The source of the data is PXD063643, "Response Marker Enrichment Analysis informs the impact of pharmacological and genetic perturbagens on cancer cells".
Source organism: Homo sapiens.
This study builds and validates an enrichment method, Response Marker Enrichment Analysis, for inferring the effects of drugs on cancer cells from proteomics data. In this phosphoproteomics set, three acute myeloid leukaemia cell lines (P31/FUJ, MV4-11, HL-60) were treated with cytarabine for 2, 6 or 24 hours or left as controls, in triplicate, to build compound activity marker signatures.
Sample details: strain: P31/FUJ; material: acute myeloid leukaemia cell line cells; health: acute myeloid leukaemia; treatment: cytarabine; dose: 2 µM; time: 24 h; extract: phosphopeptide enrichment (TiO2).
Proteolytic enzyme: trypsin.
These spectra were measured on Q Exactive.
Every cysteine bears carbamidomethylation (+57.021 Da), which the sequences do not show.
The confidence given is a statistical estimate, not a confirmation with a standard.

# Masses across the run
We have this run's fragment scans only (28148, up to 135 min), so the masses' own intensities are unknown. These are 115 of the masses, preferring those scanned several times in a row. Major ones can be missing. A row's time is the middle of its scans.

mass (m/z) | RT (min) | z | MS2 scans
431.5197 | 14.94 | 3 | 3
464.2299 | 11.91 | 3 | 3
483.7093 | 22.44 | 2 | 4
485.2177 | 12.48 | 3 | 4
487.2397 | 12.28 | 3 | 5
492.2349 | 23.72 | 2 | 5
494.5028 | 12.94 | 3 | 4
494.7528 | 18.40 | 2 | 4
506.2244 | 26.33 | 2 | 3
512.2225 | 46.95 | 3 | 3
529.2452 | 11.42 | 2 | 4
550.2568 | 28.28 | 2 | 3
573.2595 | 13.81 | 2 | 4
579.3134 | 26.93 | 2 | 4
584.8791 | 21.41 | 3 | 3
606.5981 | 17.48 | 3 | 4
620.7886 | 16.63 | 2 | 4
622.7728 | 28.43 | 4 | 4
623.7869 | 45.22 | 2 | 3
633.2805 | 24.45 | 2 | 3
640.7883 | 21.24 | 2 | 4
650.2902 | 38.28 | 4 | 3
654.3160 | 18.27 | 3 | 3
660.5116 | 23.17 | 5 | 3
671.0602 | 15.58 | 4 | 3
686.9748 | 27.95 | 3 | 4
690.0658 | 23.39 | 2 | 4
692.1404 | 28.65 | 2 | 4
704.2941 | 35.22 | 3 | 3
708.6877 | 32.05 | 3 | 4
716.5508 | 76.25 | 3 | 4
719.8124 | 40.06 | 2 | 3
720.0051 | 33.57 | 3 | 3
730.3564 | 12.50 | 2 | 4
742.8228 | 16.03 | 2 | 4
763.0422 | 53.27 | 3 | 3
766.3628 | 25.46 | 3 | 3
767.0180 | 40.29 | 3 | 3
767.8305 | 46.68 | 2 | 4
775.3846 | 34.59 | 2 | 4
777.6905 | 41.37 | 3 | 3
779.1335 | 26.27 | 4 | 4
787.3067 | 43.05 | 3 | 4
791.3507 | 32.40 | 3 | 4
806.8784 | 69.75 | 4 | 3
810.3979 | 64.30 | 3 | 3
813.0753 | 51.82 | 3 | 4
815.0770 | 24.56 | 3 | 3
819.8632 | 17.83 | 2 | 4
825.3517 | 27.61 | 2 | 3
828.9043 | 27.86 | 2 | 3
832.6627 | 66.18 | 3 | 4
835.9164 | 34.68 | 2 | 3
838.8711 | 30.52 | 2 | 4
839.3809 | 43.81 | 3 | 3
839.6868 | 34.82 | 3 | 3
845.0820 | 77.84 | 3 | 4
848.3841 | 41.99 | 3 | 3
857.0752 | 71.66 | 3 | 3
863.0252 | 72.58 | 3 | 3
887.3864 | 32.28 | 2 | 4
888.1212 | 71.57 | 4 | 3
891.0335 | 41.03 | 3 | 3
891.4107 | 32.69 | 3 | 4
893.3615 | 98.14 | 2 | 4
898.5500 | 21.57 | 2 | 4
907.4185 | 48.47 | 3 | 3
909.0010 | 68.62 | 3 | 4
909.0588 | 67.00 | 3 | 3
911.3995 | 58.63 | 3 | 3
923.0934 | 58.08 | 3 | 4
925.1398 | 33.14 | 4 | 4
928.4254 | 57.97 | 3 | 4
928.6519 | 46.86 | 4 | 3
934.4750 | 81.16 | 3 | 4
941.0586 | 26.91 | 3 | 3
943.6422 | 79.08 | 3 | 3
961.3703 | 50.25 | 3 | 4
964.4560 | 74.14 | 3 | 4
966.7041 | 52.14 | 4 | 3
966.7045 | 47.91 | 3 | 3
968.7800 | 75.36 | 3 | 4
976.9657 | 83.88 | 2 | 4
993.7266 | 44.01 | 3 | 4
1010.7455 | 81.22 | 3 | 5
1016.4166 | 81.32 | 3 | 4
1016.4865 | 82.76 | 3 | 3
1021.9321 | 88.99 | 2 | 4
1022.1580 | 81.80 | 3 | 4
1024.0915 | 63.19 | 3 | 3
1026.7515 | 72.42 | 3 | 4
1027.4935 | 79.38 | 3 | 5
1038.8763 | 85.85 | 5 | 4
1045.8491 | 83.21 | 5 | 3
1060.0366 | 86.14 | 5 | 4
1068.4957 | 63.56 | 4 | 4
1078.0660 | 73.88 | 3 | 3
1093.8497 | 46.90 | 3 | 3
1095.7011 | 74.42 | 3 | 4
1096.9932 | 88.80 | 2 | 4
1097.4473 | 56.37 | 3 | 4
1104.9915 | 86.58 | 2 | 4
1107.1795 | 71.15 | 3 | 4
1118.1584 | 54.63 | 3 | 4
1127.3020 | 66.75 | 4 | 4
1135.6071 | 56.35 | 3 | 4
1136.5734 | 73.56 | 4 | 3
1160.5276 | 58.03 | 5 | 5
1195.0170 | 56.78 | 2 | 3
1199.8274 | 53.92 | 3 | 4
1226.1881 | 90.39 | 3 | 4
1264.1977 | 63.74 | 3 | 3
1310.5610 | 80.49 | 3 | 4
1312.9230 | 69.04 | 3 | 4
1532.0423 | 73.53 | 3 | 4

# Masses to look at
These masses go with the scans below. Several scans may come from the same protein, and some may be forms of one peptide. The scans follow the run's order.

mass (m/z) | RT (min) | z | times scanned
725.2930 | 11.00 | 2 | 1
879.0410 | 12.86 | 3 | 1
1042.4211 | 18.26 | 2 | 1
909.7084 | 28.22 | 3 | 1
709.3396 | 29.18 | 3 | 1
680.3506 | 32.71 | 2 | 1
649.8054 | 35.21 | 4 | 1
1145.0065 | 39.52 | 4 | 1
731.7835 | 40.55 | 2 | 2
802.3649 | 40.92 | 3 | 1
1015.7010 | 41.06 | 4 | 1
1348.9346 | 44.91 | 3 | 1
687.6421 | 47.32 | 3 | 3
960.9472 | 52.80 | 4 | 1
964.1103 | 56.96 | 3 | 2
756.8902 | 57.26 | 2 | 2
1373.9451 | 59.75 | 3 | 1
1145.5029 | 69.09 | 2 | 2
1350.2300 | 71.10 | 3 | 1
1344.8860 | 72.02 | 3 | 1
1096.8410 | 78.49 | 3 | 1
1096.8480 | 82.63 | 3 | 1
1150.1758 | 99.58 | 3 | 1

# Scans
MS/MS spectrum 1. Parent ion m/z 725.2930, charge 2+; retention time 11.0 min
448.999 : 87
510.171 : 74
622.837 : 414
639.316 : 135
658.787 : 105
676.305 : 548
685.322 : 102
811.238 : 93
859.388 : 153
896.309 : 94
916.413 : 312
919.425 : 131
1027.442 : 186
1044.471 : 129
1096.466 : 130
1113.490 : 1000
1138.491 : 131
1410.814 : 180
Annotated peaks: 639.316 y6, 859.388 y8, 916.413 y9, 1044.471 y10, 1027.442 y10-NH3, 1113.490 y11-H3PO4, 676.305 prec-H3PO4 2+
Candidates, best first:
- THS[+79.9663]QGGYGSQGYK - toss-up
- T[+79.9663]HSQGGYGSQGYK - long shot
Same sequence; the site is what is uncertain.
Protein: Phenylalanine--tRNA ligase alpha subunit (FARSA, Q9Y285)

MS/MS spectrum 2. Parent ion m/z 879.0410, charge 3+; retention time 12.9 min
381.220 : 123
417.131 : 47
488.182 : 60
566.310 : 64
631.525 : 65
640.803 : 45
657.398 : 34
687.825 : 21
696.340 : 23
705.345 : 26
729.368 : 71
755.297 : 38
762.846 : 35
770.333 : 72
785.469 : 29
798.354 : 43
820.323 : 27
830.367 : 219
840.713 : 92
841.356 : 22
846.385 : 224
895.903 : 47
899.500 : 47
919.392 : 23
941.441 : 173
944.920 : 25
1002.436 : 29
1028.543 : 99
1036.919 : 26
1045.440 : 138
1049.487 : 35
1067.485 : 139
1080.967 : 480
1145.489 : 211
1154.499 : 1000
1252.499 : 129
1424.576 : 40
Annotated peaks: 657.398 y6, 785.469 y8, 899.500 y9, 1028.543 y10, 705.345 y13 2+, 762.846 y14 2+, 895.903 y16 2+, 696.340 y13-H2O 2+, 944.920 y17-NH3 2+, 1002.436 y18-NH3 2+, 1045.440 y19-H3PO4 2+, 1080.967 y20-H3PO4 2+, 1154.499 y21-H3PO4 2+, 755.297 b13-H3PO4 2+, 846.385 prec-H3PO4 3+
Candidates, best first:
- TKFAS[+79.9663]DDEHDEHDENGATGPVKR - very likely
Protein: Lupus La protein (SSB, P05455)

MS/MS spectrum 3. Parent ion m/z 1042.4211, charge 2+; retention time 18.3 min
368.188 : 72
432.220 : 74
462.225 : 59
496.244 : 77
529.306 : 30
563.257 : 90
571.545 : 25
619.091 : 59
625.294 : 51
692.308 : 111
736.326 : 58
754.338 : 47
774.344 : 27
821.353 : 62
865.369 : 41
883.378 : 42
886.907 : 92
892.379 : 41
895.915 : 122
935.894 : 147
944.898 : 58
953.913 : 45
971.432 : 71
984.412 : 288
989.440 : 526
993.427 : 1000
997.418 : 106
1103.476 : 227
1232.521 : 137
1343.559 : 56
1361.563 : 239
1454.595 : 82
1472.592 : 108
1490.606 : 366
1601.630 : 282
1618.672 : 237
Annotated peaks: 462.225 y4, 563.257 y5, 692.308 y6, 821.353 y7, 892.379 y8, 989.440 y9, 1103.476 y10, 1232.521 y11, 1361.563 y12, 1490.606 y13, 1618.672 y14, 971.432 y9-H2O, 1343.559 y12-H2O, 1472.592 y13-H2O, 1601.630 y14-NH3, 865.369 y15-NH3 2+, 368.188 b3-H3PO4, 496.244 b4-H3PO4, 625.294 b5-H3PO4, 754.338 b6-H3PO4, 883.378 b7-H3PO4, 997.418 b8-H3PO4, 993.427 prec-H3PO4 2+
Candidates, best first:
- [+42.0106]-S[+79.9663]QKQEEENPAEETGEEK - near certain
Protein: Alpha-endosulfine (ENSA, O43768)

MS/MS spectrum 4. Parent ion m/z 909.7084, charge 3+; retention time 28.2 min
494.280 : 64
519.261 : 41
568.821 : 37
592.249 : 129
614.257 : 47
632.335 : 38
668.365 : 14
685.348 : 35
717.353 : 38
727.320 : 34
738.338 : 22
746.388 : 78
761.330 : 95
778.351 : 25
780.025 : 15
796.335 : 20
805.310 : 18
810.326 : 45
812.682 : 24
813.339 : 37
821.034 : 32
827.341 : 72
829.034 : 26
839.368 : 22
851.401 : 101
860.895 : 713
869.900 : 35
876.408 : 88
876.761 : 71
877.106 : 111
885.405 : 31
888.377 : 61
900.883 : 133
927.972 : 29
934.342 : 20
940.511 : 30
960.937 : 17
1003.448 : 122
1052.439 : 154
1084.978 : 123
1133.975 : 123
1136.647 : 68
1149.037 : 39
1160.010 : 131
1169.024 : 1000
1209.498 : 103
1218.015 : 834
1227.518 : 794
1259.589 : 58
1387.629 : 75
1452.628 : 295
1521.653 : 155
Annotated peaks: 632.335 y6, 746.388 y7, 1052.439 y19 2+, 1133.975 y20 2+, 1218.015 y22 2+, 934.342 b17 2+, 1259.589 y12-H3PO4, 1003.448 y19-H3PO4 2+, 1084.978 y20-H3PO4 2+, 1169.024 y22-H3PO4 2+, 1209.498 y22-NH3 2+, 1227.518 b24-H3PO4 2+
Candidates, best first:
- GSM[+15.9949]PAYSGNNMDKSDS[+79.9663]ELNSEVAAR at M+1 - toss-up
- GSM[+15.9949]PAYSGNNMDKS[+79.9663]DSELNSEVAAR at M+1 - long shot
Same sequence; the site is what is uncertain.
Protein: Plasma membrane ascorbate-dependent reductase CYBRD1 (CYBRD1, Q53TN4)

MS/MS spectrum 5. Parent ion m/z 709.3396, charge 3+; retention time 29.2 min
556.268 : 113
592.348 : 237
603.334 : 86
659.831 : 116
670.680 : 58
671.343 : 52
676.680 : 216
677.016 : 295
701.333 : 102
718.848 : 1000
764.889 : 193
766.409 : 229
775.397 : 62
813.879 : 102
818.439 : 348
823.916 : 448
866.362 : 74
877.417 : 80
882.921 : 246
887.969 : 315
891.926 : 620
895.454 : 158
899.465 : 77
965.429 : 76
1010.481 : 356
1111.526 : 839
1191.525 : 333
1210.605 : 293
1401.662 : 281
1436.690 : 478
Annotated peaks: 766.409 y6, 895.454 y7, 1010.481 y8, 1111.526 y9, 556.268 y9 2+, 1210.605 y10, 1436.690 y12, 718.848 y12 2+, 775.397 y13 2+, 823.916 y14 2+, 887.969 y15 2+, 592.348 b6-H3PO4, 818.439 b8-H3PO4, 891.926 b16-H3PO4 2+, 676.680 prec-H3PO4 3+, 677.016 prec-H3PO4 3+ isotope
Candidates, best first:
- S[+79.9663]PSKPLPEVTDEYKNDVK - likely
- SPS[+79.9663]KPLPEVTDEYKNDVK - long shot
Same sequence; the site is what is uncertain.
Protein: Lupus La protein (SSB, P05455)

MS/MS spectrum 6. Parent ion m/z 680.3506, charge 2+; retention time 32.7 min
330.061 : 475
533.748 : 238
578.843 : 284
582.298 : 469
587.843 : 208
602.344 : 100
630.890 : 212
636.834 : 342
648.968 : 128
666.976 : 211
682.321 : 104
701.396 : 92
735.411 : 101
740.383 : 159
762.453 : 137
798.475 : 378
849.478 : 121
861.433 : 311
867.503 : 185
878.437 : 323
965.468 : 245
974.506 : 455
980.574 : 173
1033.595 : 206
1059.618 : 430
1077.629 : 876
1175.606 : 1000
Annotated peaks: 602.344 y6, 798.475 y8, 965.468 y9, 1175.606 y11, 636.834 y12 2+, 867.503 y9-H3PO4, 980.574 y10-H3PO4, 1077.629 y11-H3PO4, 587.843 y12-H3PO4 2+
Candidates, best first:
- SPPLS[+79.9663]PVGTTPVK - very likely
- SPPLSPVGTT[+79.9663]PVK - long shot
Same sequence; the site is what is uncertain.
Protein: Ashwin (C2orf49, Q9BVC5)

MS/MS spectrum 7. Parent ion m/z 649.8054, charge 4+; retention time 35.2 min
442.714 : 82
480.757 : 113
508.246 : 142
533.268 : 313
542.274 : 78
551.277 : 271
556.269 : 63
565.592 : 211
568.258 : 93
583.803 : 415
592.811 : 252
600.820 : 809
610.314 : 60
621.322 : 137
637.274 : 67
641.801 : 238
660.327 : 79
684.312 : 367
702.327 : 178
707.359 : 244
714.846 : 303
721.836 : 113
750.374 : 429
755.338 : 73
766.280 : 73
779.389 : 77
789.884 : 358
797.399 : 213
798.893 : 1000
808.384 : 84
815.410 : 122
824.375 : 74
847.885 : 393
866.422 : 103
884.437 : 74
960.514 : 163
Annotated peaks: 508.246 y4, 621.322 y5, 960.514 y8, 480.757 y8 2+, 847.885 y14 2+, 565.592 y14 3+, 702.327 b6, 815.410 b7, 583.803 y10-H3PO4 2+, 714.846 y12-H3PO4 2+, 755.338 y12-NH3 2+, 750.374 y13-H3PO4 2+, 798.893 y14-H3PO4 2+, 684.312 b6-H2O, 797.399 b7-H2O, 884.437 b8-H2O, 442.714 b8-H2O 2+
Candidates, best first:
- ELSKEDLSPAFDHS[+79.9663]PNKIMTEK - very likely
Protein: Tyrosine-protein phosphatase non-receptor type 2 (PTPN2, P17706)

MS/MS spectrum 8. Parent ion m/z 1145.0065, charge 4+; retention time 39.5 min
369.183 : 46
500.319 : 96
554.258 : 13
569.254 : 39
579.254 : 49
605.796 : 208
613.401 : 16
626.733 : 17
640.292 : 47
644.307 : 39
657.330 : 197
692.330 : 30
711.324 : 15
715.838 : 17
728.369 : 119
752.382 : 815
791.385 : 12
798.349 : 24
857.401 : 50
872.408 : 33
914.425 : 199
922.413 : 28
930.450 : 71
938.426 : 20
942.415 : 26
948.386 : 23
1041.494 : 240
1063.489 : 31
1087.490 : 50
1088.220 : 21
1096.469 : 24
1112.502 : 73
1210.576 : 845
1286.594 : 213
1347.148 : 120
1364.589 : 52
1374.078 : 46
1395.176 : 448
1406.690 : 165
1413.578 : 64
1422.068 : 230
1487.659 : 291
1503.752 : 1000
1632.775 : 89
Annotated peaks: 1210.576 y9, 605.796 y9 2+, 1632.775 y13, 1087.490 y17 2+, 942.415 b17 2+
Candidates, best first:
- LRFESSMEECGGDLQGSIGTFTS[+79.9663]PNYPNPNPHGRICEWR at M+1 - long shot
- LRFESSMEECGGDLQGSIGTFTSPNY[+79.9663]PNPNPHGRICEWR at M+1 - long shot
Same sequence; the site is what is uncertain.
Protein: Cubilin (CUBN, O60494), if the peptide is right

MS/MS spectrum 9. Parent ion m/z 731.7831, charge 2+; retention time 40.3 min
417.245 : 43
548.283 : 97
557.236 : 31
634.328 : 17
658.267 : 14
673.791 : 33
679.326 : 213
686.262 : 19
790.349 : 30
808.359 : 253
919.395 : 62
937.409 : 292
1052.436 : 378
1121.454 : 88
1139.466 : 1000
Annotated peaks: 417.245 y3, 548.283 y4, 679.326 y5, 808.359 y6, 937.409 y7, 1052.436 y8, 1139.466 y9, 790.349 y6-H2O, 919.395 y7-H2O, 1121.454 y9-H2O, 686.262 b7-H3PO4
Candidates, best first:
- GS[+79.9663]VSDEEMMELR - near certain
Protein: Plastin-2 (LCP1, P13796)

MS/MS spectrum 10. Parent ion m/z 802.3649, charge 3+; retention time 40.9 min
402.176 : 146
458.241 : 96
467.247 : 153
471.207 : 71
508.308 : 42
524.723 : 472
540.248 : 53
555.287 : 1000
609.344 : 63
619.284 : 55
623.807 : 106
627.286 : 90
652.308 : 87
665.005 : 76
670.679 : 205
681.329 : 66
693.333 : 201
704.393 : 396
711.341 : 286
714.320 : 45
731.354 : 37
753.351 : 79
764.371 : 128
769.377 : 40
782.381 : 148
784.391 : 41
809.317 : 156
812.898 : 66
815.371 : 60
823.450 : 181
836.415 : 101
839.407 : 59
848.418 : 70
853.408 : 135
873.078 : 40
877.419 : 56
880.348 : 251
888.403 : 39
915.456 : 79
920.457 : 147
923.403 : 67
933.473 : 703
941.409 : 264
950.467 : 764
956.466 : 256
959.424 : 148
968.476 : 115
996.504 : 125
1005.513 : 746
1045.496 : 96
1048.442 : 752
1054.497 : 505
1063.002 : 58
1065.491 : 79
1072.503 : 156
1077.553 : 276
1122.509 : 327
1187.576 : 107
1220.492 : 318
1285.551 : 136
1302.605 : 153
Annotated peaks: 458.241 y4, 555.287 y5, 809.317 y7, 880.348 y8, 1048.442 y10, 524.723 y10 2+, 1220.492 y12, 402.176 b3, 627.286 b5, 714.320 b6, 815.371 b7, 959.424 b9, 1072.503 b10, 711.341 y7-H3PO4, 782.381 y8-H3PO4, 853.408 y9-H3PO4, 950.467 y10-H3PO4, 1065.491 y11-H3PO4, 1122.509 y12-H3PO4, 941.409 b9-H2O, 1054.497 b10-H2O
Candidates, best first:
- LCQPQSTGSLLGDPAASS[+79.9663]PPGER - very likely
- LCQPQSTGSLLGDPAAS[+79.9663]SPPGER - long shot
Same sequence; the site is what is uncertain.
Protein: RNA polymerase II elongation factor ELL (ELL, P55199)

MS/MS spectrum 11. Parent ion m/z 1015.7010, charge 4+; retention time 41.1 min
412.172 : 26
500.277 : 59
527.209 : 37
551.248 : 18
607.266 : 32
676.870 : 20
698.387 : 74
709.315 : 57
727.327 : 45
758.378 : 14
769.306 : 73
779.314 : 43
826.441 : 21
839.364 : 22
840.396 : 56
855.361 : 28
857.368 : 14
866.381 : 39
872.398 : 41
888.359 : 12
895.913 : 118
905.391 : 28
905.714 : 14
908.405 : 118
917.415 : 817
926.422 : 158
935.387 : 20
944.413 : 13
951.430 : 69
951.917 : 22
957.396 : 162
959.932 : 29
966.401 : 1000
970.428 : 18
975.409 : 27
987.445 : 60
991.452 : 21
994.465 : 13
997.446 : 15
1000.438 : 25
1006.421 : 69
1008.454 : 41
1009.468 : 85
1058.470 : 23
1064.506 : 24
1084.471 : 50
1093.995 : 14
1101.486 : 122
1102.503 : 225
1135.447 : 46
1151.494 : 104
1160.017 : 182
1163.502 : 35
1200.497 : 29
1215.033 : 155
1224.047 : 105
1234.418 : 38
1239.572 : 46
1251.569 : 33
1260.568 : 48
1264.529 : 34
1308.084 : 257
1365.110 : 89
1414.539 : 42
Annotated peaks: 607.266 y5, 779.314 y7, 1008.454 y9, 1251.569 y11, 888.359 y15 2+, 1058.470 y18 2+, 1151.494 y20 2+, 839.364 y15-H3PO4 2+, 895.913 y16-H3PO4 2+, 959.932 y17-H3PO4 2+, 1009.468 y18-H3PO4 2+, 1102.503 y20-H3PO4 2+, 1160.017 y21-H3PO4 2+, 1200.497 y21-NH3 2+, 1224.047 y22-H3PO4 2+, 1264.529 y22-NH3 2+, 1308.084 y24-H3PO4 2+, 1365.110 y25-H3PO4 2+, 527.209 internal PAEND
Candidates, best first:
- FVPAENDSILM[+15.9949]NPAQDGEVQLS[+79.9663]QNDDKTKGDDTDTR - very likely
Protein: TP53-binding protein 1 (TP53BP1, Q12888)

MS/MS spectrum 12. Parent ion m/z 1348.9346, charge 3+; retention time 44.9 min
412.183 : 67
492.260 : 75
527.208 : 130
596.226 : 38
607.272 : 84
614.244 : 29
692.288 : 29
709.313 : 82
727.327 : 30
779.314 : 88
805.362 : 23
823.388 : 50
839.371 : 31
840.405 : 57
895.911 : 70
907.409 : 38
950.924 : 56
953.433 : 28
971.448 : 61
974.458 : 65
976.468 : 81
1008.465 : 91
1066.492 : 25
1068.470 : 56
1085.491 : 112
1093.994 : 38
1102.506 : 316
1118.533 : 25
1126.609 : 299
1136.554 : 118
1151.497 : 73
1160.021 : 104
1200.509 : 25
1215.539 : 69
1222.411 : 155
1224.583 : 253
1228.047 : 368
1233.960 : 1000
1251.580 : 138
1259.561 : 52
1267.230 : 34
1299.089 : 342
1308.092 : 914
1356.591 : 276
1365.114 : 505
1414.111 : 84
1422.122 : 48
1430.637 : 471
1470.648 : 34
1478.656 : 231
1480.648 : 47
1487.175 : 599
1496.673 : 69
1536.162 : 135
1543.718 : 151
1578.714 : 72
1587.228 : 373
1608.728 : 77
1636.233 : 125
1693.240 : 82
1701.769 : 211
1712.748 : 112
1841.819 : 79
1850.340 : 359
Annotated peaks: 607.272 y5, 779.314 y7, 907.409 y8, 1008.465 y9, 1136.554 y10, 1251.580 y11, 1480.648 y13, 1608.728 y14, 1151.497 y20 2+, 1414.111 y25 2+, 1536.162 y27 2+, 1636.233 y29 2+, 1118.533 y10-H2O, 839.371 y15-H3PO4 2+, 895.911 y16-H3PO4 2+, 1102.506 y20-H3PO4 2+, 1160.021 y21-H3PO4 2+, 1200.509 y21-NH3 2+, 1259.561 y23-H3PO4 2+, 1308.092 y24-H3PO4 2+, 1365.114 y25-H3PO4 2+, 1430.637 y26-H3PO4 2+, 1470.648 y26-H2O 2+, 1487.175 y27-H3PO4 2+, 1543.718 y28-H3PO4 2+, 1587.228 y29-H3PO4 2+, 1701.769 y31-H3PO4 2+, 1841.819 y33-H2O 2+, 1850.340 y34-H3PO4 2+, 412.183 internal PAEN, 527.208 internal PAEND, 614.244 internal PAENDS
Candidates, best first:
- FVPAENDSILMNPAQDGEVQLS[+79.9663]QNDDKTKGDDTDTR at M+1 - near certain
Protein: TP53-binding protein 1 (TP53BP1, Q12888)

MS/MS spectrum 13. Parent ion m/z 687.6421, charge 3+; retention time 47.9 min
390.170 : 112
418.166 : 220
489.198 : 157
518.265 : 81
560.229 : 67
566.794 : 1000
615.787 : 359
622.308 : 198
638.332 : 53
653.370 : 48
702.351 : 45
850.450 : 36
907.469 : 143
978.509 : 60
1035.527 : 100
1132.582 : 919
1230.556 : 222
Annotated peaks: 653.370 y5, 1230.556 y11, 615.787 y11 2+, 418.166 b3, 489.198 b4, 560.229 b5, 850.450 y7-H3PO4, 907.469 y8-H3PO4, 978.509 y9-H3PO4, 1035.527 y10-H3PO4, 518.265 y10-H3PO4 2+, 1132.582 y11-H3PO4, 566.794 y11-H3PO4 2+, 702.351 y14-H3PO4 2+, 390.170 a3
Candidates, best first:
- [+42.0106]-M[+15.9949]DLAAAAEPGAGS[+79.9663]QHLEVR - near certain
Protein: DNA replication licensing factor MCM6 (MCM6, Q14566)

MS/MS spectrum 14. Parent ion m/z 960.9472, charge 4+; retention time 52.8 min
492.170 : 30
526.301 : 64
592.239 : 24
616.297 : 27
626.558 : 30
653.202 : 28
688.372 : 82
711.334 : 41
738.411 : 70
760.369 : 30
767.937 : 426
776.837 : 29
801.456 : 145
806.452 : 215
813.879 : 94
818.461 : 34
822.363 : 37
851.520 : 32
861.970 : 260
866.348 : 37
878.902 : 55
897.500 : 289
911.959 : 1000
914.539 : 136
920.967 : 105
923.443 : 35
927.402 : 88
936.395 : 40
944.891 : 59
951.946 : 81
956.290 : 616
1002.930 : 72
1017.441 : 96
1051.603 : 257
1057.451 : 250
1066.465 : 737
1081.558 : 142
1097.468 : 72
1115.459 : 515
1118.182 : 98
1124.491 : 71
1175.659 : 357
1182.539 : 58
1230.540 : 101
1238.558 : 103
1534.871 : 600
Annotated peaks: 688.372 y6, 801.456 y7, 914.539 y8, 1051.603 y9, 526.301 y9 2+, 1534.871 y14, 767.937 y14 2+, 818.461 y15 2+, 861.970 y16 2+, 897.500 y17 2+
Candidates, best first:
- TVSSDGCST[+79.9663]PSREEGGCSLASTPATTLHLLQLSGQR - long shot
- TVSS[+79.9663]DGCSTPSREEGGCSLASTPATTLHLLQLSGQR - long shot
- TVS[+79.9663]SDGCSTPSREEGGCSLASTPATTLHLLQLSGQR - long shot
- TVSSDGCS[+79.9663]TPSREEGGCSLASTPATTLHLLQLSGQR - long shot
Same sequence; the site is what is uncertain.
Protein: TP53-binding protein 1 (TP53BP1, Q12888), if the peptide is right

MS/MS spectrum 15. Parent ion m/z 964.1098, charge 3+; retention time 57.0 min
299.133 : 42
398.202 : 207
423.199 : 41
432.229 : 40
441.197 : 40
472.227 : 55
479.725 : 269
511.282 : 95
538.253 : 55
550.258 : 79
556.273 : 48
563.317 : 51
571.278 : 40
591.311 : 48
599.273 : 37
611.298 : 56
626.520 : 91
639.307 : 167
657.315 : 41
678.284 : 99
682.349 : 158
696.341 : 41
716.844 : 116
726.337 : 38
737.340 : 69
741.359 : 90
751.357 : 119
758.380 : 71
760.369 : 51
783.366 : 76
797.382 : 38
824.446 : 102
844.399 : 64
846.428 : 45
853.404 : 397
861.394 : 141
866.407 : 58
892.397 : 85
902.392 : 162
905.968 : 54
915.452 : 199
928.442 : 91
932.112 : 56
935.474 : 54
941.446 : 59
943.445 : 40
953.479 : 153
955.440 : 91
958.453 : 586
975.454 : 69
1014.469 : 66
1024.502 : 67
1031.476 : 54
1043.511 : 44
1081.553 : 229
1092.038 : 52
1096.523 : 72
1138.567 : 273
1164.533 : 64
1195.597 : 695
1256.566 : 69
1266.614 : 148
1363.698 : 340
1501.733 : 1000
Annotated peaks: 398.202 y3, 511.282 y4, 824.446 y7, 953.479 y8, 1081.553 y10, 1138.567 y11, 1195.597 y12, 1266.614 y13, 1363.698 y14, 682.349 y14 2+, 657.315 b8, 935.474 y8-H2O, 716.844 y15-H3PO4 2+, 760.369 y16-H3PO4 2+, 639.307 b8-H2O, 726.337 b9-H2O, 797.382 b10-H2O, 955.440 b12-H2O
Candidates, best first:
- STAPSAAASASASAAASS[+79.9663]PAGGGAEALELLEH - likely
- STAPSAAASASASAAAS[+79.9663]SPAGGGAEALELLEH - long shot
Same sequence; the site is what is uncertain.
Protein: Transcription intermediary factor 1-beta (TRIM28, Q13263)

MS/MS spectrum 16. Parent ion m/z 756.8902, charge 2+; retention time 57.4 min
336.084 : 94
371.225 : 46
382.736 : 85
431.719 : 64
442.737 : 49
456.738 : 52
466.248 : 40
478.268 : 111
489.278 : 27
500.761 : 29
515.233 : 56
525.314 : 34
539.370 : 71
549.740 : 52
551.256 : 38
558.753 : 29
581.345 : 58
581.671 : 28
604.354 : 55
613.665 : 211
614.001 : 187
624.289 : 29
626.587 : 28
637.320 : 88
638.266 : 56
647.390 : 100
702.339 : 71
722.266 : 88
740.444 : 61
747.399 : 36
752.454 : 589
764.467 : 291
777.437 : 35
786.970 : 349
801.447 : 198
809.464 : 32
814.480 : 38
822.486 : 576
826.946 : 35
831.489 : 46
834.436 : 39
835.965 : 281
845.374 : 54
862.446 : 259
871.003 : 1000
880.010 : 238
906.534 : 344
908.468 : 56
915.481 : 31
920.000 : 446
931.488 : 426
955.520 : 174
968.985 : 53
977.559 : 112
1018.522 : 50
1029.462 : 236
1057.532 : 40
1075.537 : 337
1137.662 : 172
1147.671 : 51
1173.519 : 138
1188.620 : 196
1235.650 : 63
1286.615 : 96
Annotated peaks: 478.268 y4, 845.374 y7, 1029.462 y9, 515.233 y9 2+, 558.753 y10 2+, 1173.519 y11, 1286.615 y12, 747.399 y7-H3PO4, 834.436 y8-H3PO4, 931.488 y9-H3PO4, 466.248 y9-H3PO4 2+, 1018.522 y10-H3PO4, 549.740 y10-H2O 2+, 1075.537 y11-H3PO4, 1188.620 y12-H3PO4
Candidates, best first:
- LLLGSPSSLS[+79.9663]PFSK - very likely
- LLLGSPSS[+79.9663]LSPFSK - long shot
Same sequence; the site is what is uncertain.
Protein: BCL11 transcription factor A (BCL11A, Q9H165)

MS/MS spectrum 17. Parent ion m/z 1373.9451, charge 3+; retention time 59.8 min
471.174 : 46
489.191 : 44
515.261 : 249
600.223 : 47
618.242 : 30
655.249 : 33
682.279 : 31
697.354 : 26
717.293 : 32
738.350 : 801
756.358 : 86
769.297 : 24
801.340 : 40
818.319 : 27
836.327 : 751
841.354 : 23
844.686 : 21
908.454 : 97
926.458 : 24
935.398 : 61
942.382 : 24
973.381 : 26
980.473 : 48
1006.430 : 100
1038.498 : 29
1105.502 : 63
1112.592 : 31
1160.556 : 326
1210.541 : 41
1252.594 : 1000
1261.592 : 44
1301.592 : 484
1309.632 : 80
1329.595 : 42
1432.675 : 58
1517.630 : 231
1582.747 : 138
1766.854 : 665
Annotated peaks: 515.261 y4, 836.327 y7, 935.398 y8, 1006.430 y9, 1105.502 y10, 1329.595 y12, 1301.592 y24 2+, 489.191 b5, 618.242 b6, 1517.630 b15, 738.350 y7-H3PO4, 818.319 y7-H2O, 908.454 y9-H3PO4, 756.358 y14-H2O 2+, 1160.556 y22-H3PO4 2+, 1252.594 y24-H3PO4 2+, 600.223 b6-H2O, 973.381 b10-NH3, 471.174 internal PEED
Candidates, best first:
- DASQSEVSGENEGNLPSPEEDGFTISLSHVAVPGS[+79.9663]PDQR at M+1 - very likely
Protein: Kinesin-like protein KIF24 (KIF24, Q5T7B8)

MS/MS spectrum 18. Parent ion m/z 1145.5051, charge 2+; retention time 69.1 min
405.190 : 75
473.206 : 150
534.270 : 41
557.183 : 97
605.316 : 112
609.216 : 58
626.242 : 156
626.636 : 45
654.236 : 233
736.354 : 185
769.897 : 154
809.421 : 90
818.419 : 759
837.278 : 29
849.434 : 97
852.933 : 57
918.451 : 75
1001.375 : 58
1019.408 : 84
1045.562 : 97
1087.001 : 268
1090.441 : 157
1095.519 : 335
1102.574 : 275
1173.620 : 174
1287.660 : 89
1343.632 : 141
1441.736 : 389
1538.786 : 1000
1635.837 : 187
Annotated peaks: 605.316 y5, 736.354 y6, 849.434 y7, 1045.562 y9, 1102.574 y10, 1173.620 y11, 1287.660 y12, 1441.736 y14, 1538.786 y15, 769.897 y15 2+, 1635.837 y16, 818.419 y16 2+, 809.421 y16-H2O 2+, 852.933 y17-H3PO4 2+, 918.451 y18-H3PO4 2+, 557.183 b5-H3PO4, 654.236 b6-H3PO4, 1019.408 b10-H3PO4, 1090.441 b11-H3PO4, 534.270 internal PPPGNA
Candidates, best first:
- [-17.0265]-QMNMS[+79.9663]PPPGNAGPVIMSIEEK - near certain
Protein: Polyadenylate-binding protein 2 (PABPN1, Q86U42) (or a close relative)

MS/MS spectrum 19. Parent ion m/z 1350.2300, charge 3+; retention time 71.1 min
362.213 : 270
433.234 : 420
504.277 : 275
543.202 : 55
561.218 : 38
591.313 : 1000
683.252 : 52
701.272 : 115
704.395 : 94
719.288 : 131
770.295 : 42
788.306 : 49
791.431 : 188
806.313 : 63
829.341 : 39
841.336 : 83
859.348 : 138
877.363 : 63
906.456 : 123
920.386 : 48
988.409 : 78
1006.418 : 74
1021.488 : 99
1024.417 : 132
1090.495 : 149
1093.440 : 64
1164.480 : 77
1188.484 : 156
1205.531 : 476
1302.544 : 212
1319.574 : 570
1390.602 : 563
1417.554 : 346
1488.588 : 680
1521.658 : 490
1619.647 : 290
Annotated peaks: 504.277 y5, 591.313 y6, 704.395 y7, 791.431 y8, 906.456 y9, 1021.488 y10, 1188.484 y11, 1417.554 y13, 1488.588 y14, 1619.647 y15, 561.218 b5, 719.288 b7, 806.313 b8, 877.363 b9, 1024.417 b10, 1090.495 y11-H3PO4, 1205.531 y12-H3PO4, 1319.574 y13-H3PO4, 1390.602 y14-H3PO4, 1521.658 y15-H3PO4, 543.202 b5-H2O, 701.272 b7-H2O, 788.306 b8-H2O, 859.348 b9-H2O, 1006.418 b10-H2O, 1093.440 b11-H2O, 1164.480 b12-H2O
Candidates, best first:
- SQSEESASAFSADDLM[+15.9949]SIDLAEQMANDS[+79.9663]DDSISAATNK at M+1 - very likely
Protein: Double-strand break repair protein MRE11 (MRE11, P49959)

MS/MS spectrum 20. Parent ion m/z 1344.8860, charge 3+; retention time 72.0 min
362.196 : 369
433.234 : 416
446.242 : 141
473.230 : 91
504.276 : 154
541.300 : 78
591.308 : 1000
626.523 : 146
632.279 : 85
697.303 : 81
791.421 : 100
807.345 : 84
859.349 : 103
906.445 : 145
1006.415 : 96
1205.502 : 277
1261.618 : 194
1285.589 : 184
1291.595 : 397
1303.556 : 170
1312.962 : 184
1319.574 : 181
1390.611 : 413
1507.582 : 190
Annotated peaks: 362.196 y3, 433.234 y4, 504.276 y5, 591.308 y6, 791.421 y8, 906.445 y9, 1205.502 y12-H3PO4, 1319.574 y13-H3PO4, 1390.611 y14-H3PO4, 859.349 b9-H2O, 1006.415 b10-H2O, 1507.582 b15-H2O
Candidates, best first:
- SQSEESASAFSADDLMSIDLAEQMANDS[+79.9663]DDSISAATNK at M+1 - toss-up
Protein: Double-strand break repair protein MRE11 (MRE11, P49959), if the peptide is right

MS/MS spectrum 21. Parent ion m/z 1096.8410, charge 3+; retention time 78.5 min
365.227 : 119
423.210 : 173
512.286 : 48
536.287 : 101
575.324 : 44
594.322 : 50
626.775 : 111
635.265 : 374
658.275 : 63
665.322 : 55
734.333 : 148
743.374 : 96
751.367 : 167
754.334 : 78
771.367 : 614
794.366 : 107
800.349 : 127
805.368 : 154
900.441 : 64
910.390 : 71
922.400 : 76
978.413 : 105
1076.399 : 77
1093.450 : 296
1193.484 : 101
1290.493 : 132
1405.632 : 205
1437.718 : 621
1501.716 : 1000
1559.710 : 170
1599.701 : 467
Annotated peaks: 423.210 y3, 536.287 y4, 665.322 y5, 794.366 y6, 1076.399 y8, 1290.493 y10, 1599.701 y13, 800.349 y13 2+, 658.275 b5, 771.367 b6, 1405.632 b12, 978.413 y8-H3PO4, 1093.450 y9-H3PO4, 1501.716 y13-H3PO4, 751.367 y13-H3PO4 2+, 754.334 b6-NH3, 743.374 a6, 635.265 internal PSSFTD
Candidates, best first:
- WVEENIPSSFTDVALPVLVDS[+79.9663]DEEIM[+15.9949]TR at M+1 - very likely
Protein: Transmembrane protein 87B (TMEM87B, Q96K49)

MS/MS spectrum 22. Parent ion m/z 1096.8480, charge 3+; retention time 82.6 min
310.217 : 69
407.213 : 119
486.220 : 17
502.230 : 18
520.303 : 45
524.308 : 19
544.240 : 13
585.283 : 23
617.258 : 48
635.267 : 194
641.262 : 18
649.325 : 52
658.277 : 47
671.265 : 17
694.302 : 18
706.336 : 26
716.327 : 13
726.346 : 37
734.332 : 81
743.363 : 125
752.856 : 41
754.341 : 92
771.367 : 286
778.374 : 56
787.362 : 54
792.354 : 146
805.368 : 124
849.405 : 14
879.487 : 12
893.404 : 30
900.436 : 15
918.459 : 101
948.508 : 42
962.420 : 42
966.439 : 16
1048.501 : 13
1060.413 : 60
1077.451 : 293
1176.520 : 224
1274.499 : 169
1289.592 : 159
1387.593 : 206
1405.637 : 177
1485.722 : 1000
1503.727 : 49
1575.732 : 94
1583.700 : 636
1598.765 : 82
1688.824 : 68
Annotated peaks: 407.213 y3, 649.325 y5, 778.374 y6, 893.404 y7, 1060.413 y8, 1274.499 y10, 1387.593 y11, 694.302 y11 2+, 1583.700 y13, 792.354 y13 2+, 544.240 b4, 658.277 b5, 771.367 b6, 962.420 y8-H3PO4, 1077.451 y9-H3PO4, 1176.520 y10-H3PO4, 1485.722 y13-H3PO4, 743.363 y13-H3PO4 2+, 641.262 b5-NH3, 754.341 b6-NH3, 486.220 internal EENI, 524.308 internal PVLVD
Candidates, best first:
- WVEENIP[+15.9949]SSFTDVALPVLVDS[+79.9663]DEEIMTR at M+1 - likely
Protein: Transmembrane protein 87B (TMEM87B, Q96K49), if the peptide is right

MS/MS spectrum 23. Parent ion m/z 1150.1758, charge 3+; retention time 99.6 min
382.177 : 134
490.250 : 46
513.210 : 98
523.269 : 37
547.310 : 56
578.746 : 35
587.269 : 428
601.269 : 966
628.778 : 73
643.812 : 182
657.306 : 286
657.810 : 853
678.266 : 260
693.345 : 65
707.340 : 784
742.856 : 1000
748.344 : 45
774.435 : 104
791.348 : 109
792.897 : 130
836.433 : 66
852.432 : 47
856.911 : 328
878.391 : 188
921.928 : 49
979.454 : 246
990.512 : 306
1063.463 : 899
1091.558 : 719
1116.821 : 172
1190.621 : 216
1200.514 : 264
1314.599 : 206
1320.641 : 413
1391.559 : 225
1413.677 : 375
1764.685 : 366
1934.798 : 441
Annotated peaks: 547.310 y5, 774.435 y7, 990.512 y9, 1091.558 y10, 1190.621 y11, 742.856 y13 2+, 382.177 b3, 513.210 b4, 836.433 b7, 1320.641 y12-NH3
Candidates, best first:
- YAFMPLIDDS[+79.9663]DDEIEEFM[+15.9949]VTSENLTEGIK at M+1 - likely
- YAFM[+15.9949]PLIDDS[+79.9663]DDEIEEFMVTSENLTEGIK at M+1 - long shot
Same sequence; the site is what is uncertain.
Protein: Transmembrane protein 87B (TMEM87B, Q96K49)

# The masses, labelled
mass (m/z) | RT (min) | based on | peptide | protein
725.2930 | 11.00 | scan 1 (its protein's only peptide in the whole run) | THS[+79.9663]QGGYGSQGYK (site uncertain) | FARSA (rests on one peptide)
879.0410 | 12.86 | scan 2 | TKFAS[+79.9663]DDEHDEHDENGATGPVKR | SSB
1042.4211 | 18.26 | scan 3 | [+42.0106]-S[+79.9663]QKQEEENPAEETGEEK | ENSA
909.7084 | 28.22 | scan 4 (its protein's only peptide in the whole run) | GSM[+15.9949]PAYSGNNMDKSDS[+79.9663]ELNSEVAAR at M+1 (site uncertain) | CYBRD1 (rests on one peptide)
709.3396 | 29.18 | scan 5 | S[+79.9663]PSKPLPEVTDEYKNDVK (site uncertain) | SSB
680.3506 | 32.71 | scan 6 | SPPLS[+79.9663]PVGTTPVK (site uncertain) | C2orf49
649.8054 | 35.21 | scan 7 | ELSKEDLSPAFDHS[+79.9663]PNKIMTEK | PTPN2
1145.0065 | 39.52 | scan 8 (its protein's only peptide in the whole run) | LRFESSMEECGGDLQGSIGTFTS[+79.9663]PNYPNPNPHGRICEWR at M+1 (only a guess) | CUBN, if the peptide is right (rests on one peptide)
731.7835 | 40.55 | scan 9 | GS[+79.9663]VSDEEMMELR | LCP1
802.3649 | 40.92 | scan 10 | LCQPQSTGSLLGDPAASS[+79.9663]PPGER (site uncertain) | ELL
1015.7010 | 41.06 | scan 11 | FVPAENDSILM[+15.9949]NPAQDGEVQLS[+79.9663]QNDDKTKGDDTDTR | TP53BP1
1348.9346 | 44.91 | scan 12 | FVPAENDSILMNPAQDGEVQLS[+79.9663]QNDDKTKGDDTDTR at M+1 | TP53BP1
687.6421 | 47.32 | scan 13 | [+42.0106]-M[+15.9949]DLAAAAEPGAGS[+79.9663]QHLEVR | MCM6
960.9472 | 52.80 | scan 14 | TVSSDGCST[+79.9663]PSREEGGCSLASTPATTLHLLQLSGQR (only a guess) | TP53BP1, if the peptide is right
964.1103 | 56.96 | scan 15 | STAPSAAASASASAAASS[+79.9663]PAGGGAEALELLEH (site uncertain) | TRIM28
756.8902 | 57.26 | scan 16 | LLLGSPSSLS[+79.9663]PFSK (site uncertain) | BCL11A
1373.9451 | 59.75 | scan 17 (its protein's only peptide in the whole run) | DASQSEVSGENEGNLPSPEEDGFTISLSHVAVPGS[+79.9663]PDQR at M+1 | KIF24 (rests on one peptide)
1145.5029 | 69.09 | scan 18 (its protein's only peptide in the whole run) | [-17.0265]-QMNMS[+79.9663]PPPGNAGPVIMSIEEK | PABPN1 (or a close relative) (rests on one peptide)
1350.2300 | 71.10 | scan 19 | SQSEESASAFSADDLM[+15.9949]SIDLAEQMANDS[+79.9663]DDSISAATNK at M+1 | MRE11
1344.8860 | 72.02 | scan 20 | SQSEESASAFSADDLMSIDLAEQMANDS[+79.9663]DDSISAATNK at M+1 (uncertain) | MRE11, if the peptide is right
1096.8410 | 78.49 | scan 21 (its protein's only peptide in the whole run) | WVEENIPSSFTDVALPVLVDS[+79.9663]DEEIM[+15.9949]TR at M+1 | TMEM87B (rests on one peptide)
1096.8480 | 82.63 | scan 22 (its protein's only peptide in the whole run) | WVEENIP[+15.9949]SSFTDVALPVLVDS[+79.9663]DEEIMTR at M+1 (uncertain) | TMEM87B, if the peptide is right (rests on one peptide)
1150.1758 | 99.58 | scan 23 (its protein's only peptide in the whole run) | YAFMPLIDDS[+79.9663]DDEIEEFM[+15.9949]VTSENLTEGIK at M+1 (site uncertain) | TMEM87B (rests on one peptide)

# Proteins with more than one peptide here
- Scans 2 and 5: 2 peptides of Lupus La protein (SSB, P05455). These scans cover residues 92-109 and 362-384 of its 408 residues.
- Scans 21 and 23: 2 peptides of Transmembrane protein 87B (TMEM87B, Q96K49). These scans cover residues 460-488 and 514-541 of its 555 residues. Scan 22 may belong here too.